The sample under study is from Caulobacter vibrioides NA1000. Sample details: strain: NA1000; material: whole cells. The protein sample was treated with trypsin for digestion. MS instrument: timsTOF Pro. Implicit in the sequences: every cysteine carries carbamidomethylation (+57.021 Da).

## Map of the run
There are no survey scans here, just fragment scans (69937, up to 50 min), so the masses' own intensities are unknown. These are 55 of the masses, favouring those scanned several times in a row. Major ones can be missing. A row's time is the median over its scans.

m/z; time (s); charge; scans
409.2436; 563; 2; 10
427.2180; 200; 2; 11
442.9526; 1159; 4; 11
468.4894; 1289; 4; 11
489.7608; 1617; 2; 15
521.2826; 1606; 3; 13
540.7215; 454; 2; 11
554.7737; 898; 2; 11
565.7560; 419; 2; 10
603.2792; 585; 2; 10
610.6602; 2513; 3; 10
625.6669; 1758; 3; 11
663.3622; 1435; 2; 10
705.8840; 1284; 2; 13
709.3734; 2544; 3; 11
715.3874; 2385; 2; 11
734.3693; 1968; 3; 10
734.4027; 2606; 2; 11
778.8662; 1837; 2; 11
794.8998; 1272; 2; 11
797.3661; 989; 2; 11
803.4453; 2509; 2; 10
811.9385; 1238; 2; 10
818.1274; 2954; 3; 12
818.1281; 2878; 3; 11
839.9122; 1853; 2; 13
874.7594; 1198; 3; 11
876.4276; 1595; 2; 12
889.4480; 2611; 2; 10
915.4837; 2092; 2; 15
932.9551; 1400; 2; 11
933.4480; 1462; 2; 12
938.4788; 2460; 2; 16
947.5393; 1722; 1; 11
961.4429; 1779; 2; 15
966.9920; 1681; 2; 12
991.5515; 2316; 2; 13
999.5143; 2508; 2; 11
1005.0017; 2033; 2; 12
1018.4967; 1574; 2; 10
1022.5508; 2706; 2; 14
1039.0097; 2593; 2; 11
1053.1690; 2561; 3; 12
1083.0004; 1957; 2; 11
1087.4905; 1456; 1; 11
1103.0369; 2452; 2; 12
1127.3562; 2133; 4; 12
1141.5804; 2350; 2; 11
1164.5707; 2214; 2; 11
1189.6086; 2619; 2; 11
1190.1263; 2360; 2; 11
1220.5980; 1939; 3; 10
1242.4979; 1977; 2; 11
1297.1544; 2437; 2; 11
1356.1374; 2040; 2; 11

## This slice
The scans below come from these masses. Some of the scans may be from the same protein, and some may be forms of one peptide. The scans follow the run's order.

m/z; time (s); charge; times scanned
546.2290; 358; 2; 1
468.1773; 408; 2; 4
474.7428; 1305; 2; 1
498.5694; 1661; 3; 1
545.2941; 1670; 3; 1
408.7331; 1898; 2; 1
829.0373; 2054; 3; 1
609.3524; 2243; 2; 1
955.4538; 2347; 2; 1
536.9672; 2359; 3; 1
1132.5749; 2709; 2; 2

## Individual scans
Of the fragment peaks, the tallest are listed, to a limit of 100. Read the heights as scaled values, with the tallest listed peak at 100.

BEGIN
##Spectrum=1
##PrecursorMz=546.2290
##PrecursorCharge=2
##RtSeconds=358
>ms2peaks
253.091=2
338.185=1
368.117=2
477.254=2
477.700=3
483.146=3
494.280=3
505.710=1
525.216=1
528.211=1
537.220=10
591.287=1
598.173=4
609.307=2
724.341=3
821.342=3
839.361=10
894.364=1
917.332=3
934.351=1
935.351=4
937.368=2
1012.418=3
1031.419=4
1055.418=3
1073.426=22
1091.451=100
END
Peak labels:
494.28: y3
609.31: y4
724.34: y5
839.36: y6
477.70: y7++
253.09: b2
368.12: b3
483.15: b4
598.17: b5
917.33: b7
477.25: y3-NH3
821.34: y6-H2O
937.37: y7-NH3
537.22: precursor-H2O++
1091.45: precursor
Candidate: HDDDDYRR (0.99)
Source protein: Zn finger TFIIB-family transcription factor (CCNA_02595, A0A0H3CCI4)

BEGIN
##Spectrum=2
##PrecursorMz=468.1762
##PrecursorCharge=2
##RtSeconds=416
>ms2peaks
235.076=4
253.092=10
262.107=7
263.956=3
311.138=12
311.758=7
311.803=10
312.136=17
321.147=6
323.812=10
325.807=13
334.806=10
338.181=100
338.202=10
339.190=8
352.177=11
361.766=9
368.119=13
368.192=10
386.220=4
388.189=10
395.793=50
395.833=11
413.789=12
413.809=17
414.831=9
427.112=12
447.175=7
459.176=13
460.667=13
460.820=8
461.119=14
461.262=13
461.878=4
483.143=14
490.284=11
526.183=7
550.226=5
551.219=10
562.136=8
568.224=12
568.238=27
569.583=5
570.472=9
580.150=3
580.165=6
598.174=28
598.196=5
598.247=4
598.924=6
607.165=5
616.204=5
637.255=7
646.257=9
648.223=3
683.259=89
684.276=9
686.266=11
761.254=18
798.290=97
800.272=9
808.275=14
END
Against scan 1, the neutral mass is about 156.11 Da lighter. Recurring here: scan 1's b2, b3, b4 and b5. Shifted by that mass: that scan's y3 to 338.18 (y2 here), y5 to 568.24 (y4 here), y6 to 683.26 (y5 here).
Peak labels:
338.18: y2
568.24: y4
683.26: y5
798.29: y6
253.09: b2
368.12: b3
483.14: b4
598.17: b5
550.23: y4-H2O
551.22: y4-NH3
580.17: b5-H2O
459.18: precursor-H2O++
Candidate: HDDDDYR (0.99)
Source protein: Zn finger TFIIB-family transcription factor (CCNA_02595, A0A0H3CCI4)

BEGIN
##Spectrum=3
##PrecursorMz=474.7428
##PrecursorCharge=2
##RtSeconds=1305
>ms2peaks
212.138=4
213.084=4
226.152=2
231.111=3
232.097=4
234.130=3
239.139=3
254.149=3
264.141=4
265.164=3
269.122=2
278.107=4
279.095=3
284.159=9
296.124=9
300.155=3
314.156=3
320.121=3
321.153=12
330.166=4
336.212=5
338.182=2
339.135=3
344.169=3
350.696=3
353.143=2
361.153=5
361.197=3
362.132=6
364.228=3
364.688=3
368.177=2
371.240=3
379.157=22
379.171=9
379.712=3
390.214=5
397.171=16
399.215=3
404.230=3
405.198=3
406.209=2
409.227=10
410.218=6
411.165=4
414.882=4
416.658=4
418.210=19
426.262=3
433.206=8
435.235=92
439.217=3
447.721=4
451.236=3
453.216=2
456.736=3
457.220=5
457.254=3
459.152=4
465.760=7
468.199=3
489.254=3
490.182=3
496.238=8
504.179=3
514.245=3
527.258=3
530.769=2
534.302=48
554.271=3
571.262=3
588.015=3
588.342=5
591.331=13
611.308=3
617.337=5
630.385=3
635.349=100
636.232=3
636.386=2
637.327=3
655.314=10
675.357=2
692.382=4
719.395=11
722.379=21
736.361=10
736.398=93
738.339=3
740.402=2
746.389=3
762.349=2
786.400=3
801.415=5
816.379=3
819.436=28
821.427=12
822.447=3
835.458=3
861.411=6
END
Peak labels:
338.18: y2
435.24: y3
534.30: y4
635.35: y5
736.40: y6
213.08: b2
514.25: b5
611.31: b6
321.15: y2-NH3
418.21: y3-NH3
617.34: y5-H2O
296.12: b3-H2O
397.17: b4-H2O
496.24: b5-H2O
300.16: int. PTT
Candidate: DPTTVPYR (0.99)
Source protein: Ferritin superfamily protein (CCNA_00592, A0A0H3C532)

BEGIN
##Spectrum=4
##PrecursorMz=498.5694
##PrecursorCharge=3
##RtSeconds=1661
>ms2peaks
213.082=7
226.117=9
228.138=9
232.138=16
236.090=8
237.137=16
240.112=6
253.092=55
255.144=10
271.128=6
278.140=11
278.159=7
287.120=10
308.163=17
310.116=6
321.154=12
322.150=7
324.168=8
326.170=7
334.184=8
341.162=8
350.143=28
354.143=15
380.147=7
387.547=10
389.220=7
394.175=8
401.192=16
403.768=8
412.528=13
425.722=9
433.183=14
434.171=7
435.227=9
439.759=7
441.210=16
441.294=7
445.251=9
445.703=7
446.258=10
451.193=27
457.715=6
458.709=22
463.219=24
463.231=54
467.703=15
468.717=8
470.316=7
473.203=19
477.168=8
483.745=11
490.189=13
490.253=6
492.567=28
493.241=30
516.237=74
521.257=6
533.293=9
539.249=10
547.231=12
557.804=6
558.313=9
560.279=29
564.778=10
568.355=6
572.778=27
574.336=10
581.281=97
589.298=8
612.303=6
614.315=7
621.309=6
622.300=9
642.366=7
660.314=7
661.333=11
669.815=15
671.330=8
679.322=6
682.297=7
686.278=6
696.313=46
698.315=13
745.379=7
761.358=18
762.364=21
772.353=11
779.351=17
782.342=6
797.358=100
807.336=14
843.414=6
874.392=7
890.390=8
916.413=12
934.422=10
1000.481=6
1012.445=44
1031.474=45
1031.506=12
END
Peak labels:
232.14: y2
581.28: y4
696.31: y5
797.36: y6
934.42: y7
467.70: y7++
1031.47: y8
516.24: y8++
572.78: y9++
621.31: y10++
253.09: b2
350.14: b3
463.23: b4
560.28: b5
401.19: y3-NH3
779.35: y6-H2O
916.41: y7-H2O
458.71: y7-H2O++
612.30: y10-H2O++
669.82: y11-H2O++
679.32: b6-H2O
322.15: a3
492.57: precursor-H2O+++
326.17: int. DPL
380.15: int. TDY
451.19: int. PHTD
661.33: int. PLPHTD
Candidate: HDPLPHTDYWGR (0.99)
Source protein: Cell wall hydrolase family protein (CCNA_02965, A0A0H3CB37)

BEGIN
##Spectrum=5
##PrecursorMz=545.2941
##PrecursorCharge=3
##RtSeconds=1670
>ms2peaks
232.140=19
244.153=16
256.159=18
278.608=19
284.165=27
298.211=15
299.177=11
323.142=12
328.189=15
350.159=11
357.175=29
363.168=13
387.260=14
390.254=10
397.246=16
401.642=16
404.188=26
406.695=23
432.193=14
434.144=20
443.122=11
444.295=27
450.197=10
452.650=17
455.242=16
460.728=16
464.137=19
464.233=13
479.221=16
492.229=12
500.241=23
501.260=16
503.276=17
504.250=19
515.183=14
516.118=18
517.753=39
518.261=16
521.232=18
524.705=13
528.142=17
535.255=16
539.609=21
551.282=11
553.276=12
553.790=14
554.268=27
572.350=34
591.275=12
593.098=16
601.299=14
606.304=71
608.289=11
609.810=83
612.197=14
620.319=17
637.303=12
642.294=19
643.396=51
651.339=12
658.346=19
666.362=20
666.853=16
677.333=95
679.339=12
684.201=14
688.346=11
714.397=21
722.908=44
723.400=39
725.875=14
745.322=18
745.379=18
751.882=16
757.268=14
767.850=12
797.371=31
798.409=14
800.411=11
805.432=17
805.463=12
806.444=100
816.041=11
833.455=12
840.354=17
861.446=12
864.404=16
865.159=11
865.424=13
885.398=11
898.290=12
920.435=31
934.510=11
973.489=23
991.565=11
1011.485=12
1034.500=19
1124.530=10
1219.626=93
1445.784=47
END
Peak labels:
606.30: y5
677.33: y6
805.43: y7
460.73: y8++
1034.50: y9
517.75: y9++
553.28: y10++
609.81: y11++
666.36: y12++
722.91: y13++
492.23: y4-NH3
601.30: y11-NH3++
714.40: y13-NH3++
284.17: b3-H2O
397.25: b4-H2O
298.21: int. ILA
Candidate: STLILANDKAPNGYR picked at isotope +1 (0.90)
Source protein: Exported protein (CCNA_01521, A0A0H3C6U0)

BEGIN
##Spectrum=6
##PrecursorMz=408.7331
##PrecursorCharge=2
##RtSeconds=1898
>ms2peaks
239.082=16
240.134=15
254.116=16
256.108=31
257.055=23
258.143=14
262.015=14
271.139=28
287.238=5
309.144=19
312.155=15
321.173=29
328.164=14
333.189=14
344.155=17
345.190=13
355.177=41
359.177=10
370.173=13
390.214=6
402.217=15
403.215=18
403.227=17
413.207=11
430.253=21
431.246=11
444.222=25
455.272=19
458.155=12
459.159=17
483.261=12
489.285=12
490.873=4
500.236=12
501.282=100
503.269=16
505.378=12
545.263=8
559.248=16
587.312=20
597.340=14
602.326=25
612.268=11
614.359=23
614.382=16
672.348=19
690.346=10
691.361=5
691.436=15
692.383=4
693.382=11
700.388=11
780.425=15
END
Peak labels: none
Candidate: unidentified

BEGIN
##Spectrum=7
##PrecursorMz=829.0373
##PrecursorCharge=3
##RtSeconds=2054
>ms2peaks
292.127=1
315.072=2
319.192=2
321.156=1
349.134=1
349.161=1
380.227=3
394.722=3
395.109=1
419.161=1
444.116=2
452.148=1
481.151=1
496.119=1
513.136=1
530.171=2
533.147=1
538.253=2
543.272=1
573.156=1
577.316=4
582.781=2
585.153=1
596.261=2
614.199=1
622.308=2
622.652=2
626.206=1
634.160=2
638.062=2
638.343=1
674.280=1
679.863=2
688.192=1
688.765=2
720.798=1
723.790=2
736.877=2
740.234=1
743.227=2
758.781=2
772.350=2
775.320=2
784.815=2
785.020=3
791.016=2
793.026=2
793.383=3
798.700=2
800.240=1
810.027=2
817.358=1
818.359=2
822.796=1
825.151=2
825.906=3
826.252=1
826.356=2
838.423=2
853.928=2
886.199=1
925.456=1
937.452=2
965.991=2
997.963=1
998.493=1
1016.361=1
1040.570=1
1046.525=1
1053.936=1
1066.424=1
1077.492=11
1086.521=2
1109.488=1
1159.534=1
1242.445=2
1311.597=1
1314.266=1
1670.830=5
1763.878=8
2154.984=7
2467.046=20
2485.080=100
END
Peak labels:
577.32: y5
937.45: y8
736.88: y13++
853.93: y15++
1763.88: y16
1077.49: y19++
791.02: y21+++
315.07: b3-NH3
2485.08: precursor
Candidate: NGCCETGPHDLGLHTVCAVMTR (0.90)
Source protein: DUF2237 domain-containing protein (CCNA_03775, A0A0H3CD39)

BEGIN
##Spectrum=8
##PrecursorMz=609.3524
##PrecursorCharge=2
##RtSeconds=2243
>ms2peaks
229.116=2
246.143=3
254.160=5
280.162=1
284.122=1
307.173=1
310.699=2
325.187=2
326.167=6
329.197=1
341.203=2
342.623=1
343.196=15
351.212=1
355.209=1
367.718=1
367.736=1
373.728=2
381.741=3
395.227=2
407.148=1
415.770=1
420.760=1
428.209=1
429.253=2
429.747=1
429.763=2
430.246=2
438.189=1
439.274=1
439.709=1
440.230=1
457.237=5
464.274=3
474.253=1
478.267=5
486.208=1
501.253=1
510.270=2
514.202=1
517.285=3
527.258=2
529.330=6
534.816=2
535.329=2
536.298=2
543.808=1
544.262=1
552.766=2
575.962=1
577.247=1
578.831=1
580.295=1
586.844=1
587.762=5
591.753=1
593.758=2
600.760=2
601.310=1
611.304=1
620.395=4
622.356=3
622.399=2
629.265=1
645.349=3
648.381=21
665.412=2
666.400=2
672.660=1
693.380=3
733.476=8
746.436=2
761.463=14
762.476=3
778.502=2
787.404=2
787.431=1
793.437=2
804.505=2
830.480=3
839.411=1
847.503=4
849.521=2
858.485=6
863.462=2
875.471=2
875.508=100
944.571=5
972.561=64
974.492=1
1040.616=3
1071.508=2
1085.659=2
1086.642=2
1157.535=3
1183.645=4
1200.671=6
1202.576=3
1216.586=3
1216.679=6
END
Peak labels:
246.14: y2
343.20: y3
457.24: y4
254.16: b2
351.21: b3
648.38: b6
761.46: b7
875.51: b8
972.56: b9
229.12: y2-NH3
325.19: y3-H2O
326.17: y3-NH3
517.29: b5-H2O
858.49: b8-NH3
429.25: b8-H2O++
429.75: b8-NH3++
478.27: b9-NH3++
534.82: b10-NH3++
395.23: int. PPSL
622.36: int. PPSLLN
Candidate: PRPPSLLNPLN (0.99)
Source protein: Cell wall hydrolase family protein (CCNA_02965, A0A0H3CB37)

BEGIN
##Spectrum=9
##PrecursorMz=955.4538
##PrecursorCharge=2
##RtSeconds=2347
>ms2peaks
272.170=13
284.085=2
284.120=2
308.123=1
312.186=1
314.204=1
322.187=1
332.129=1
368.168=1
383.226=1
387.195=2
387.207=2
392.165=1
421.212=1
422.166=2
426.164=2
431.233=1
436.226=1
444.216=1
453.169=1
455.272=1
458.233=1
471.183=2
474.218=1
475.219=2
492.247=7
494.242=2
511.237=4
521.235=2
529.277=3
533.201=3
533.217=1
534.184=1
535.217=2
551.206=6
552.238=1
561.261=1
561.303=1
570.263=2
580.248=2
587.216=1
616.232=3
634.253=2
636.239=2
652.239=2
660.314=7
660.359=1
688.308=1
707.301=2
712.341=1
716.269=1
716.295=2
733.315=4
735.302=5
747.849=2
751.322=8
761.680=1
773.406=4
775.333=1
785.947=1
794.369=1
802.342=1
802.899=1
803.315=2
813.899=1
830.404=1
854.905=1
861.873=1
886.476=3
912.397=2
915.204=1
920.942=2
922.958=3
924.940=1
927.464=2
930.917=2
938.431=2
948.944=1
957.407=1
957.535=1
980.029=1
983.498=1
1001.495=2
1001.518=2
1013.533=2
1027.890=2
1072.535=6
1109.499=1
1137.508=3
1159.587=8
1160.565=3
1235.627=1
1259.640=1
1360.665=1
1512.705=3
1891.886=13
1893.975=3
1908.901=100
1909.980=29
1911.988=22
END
Peak labels:
272.17: y2
387.20: y3
458.23: y4
529.28: y5
660.31: y6
773.41: y7
886.48: y8
1001.52: y9
1072.54: y10
1159.59: y11
830.40: y16++
308.12: b3
422.17: b4
551.21: b5
751.32: b7
1137.51: b11
983.50: y9-H2O
492.25: y9-H2O++
533.20: b5-H2O
534.18: b5-NH3
634.25: b6-H2O
733.32: b7-H2O
387.21: int. LMAA
Candidate: YSGNETVSADILMAADPR (0.99)
Source protein: Cell wall hydrolase family protein (CCNA_02965, A0A0H3CB37)

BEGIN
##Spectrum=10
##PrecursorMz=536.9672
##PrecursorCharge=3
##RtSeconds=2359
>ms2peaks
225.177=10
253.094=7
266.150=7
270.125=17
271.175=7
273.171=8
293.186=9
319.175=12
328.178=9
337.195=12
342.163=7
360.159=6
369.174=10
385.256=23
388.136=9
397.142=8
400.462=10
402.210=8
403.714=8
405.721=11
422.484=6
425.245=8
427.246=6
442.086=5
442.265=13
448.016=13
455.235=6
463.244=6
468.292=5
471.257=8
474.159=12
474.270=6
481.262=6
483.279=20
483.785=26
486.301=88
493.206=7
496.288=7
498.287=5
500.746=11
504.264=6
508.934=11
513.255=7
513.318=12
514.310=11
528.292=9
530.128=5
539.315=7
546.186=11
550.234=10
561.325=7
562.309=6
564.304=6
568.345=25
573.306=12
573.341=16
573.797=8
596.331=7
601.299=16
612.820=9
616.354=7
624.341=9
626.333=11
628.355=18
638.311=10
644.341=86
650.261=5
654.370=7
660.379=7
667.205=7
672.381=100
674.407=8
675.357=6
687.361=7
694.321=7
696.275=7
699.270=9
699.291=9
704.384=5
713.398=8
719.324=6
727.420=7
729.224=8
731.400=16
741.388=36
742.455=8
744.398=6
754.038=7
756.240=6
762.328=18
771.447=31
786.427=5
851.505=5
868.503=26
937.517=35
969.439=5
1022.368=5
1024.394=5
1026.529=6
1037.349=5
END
Peak labels:
385.26: y3
486.30: y4
672.38: y5
771.45: y6
868.50: y7
483.28: y8++
442.27: b4
644.34: b6
741.39: b7
937.52: b9
562.31: b10++
612.82: b11++
468.29: y4-H2O
654.37: y5-H2O
328.18: y5-NH3++
474.27: y8-H2O++
425.25: b4-NH3
626.33: b6-H2O
713.40: a7
Candidate: AKLEAMPPVWTLPR (0.98)
Source protein: Ferritin superfamily protein (CCNA_00592, A0A0H3C532)

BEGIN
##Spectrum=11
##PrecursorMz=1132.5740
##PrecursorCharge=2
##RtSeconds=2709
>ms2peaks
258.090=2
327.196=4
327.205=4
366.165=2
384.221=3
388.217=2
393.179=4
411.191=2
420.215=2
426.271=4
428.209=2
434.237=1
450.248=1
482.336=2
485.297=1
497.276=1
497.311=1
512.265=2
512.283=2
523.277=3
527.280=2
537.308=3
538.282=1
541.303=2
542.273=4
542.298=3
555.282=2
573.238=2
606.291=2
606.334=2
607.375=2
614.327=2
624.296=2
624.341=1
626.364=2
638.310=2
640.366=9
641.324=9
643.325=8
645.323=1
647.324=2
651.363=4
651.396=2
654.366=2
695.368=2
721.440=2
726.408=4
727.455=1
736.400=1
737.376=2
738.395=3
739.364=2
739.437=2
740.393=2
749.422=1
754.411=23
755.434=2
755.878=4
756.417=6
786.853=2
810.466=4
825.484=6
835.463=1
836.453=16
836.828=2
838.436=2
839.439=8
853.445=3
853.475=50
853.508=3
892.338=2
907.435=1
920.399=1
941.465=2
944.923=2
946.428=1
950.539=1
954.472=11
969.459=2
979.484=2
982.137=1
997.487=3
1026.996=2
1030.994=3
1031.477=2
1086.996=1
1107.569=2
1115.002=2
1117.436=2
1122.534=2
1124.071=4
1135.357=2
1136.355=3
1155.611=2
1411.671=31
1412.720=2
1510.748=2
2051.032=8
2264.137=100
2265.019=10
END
Peak labels:
542.27: y4
643.33: y5
839.44: y7
954.47: y8
1411.67: y12
1510.75: y13
755.88: y13++
969.46: y17++
2051.03: y18
327.21: b3
384.22: b4
512.28: b5
641.32: b6
754.41: b7
853.48: b8
950.54: b9
624.30: b6-NH3
736.40: b7-H2O
737.38: b7-NH3
835.46: b8-H2O
836.45: b8-NH3
825.48: a8
1124.07: precursor-NH3++
2264.14: precursor
258.09: int. PC
573.24: int. PCSLD
Candidate: NVLGQELVPCSLDPVTGFYR (0.99)
Source protein: DUF2237 domain-containing protein (CCNA_03775, A0A0H3CD39)

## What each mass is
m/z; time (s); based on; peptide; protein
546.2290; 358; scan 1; HDDDDYRR; Zn finger TFIIB-family transcription factor (A0A0H3CCI4)
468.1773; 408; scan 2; HDDDDYR; Zn finger TFIIB-family transcription factor (A0A0H3CCI4)
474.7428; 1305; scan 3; DPTTVPYR; Ferritin superfamily protein (A0A0H3C532)
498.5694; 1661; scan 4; HDPLPHTDYWGR; Cell wall hydrolase family protein (A0A0H3CB37)
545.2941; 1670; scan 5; STLILANDKAPNGYR picked at isotope +1; Exported protein (A0A0H3C6U0)
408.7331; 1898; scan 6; unassigned; -
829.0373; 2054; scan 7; NGCCETGPHDLGLHTVCAVMTR; DUF2237 domain-containing protein (A0A0H3CD39)
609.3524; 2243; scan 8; PRPPSLLNPLN; Cell wall hydrolase family protein (A0A0H3CB37)
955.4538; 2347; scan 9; YSGNETVSADILMAADPR; Cell wall hydrolase family protein (A0A0H3CB37)
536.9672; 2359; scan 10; AKLEAMPPVWTLPR; Ferritin superfamily protein (A0A0H3C532)
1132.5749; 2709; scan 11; NVLGQELVPCSLDPVTGFYR; DUF2237 domain-containing protein (A0A0H3CD39)

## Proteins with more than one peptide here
- Scans 1 and 2: 2 peptides of Zn finger TFIIB-family transcription factor (CCNA_02595, A0A0H3CCI4). These scans cover residues 80-87 of its 106 residues.
- Scans 3 and 10: 2 peptides of Ferritin superfamily protein (CCNA_00592, A0A0H3C532). These scans cover residues 35-48 and 76-83 of its 355 residues.
- Scans 4, 8 and 9: 3 peptides of Cell wall hydrolase family protein (CCNA_02965, A0A0H3CB37). These scans cover residues 72-83, 279-296 and 403-413 of its 413 residues.
- Scans 7 and 11: 2 peptides of DUF2237 domain-containing protein (CCNA_03775, A0A0H3CD39). These scans cover residues 12-53 of its 127 residues.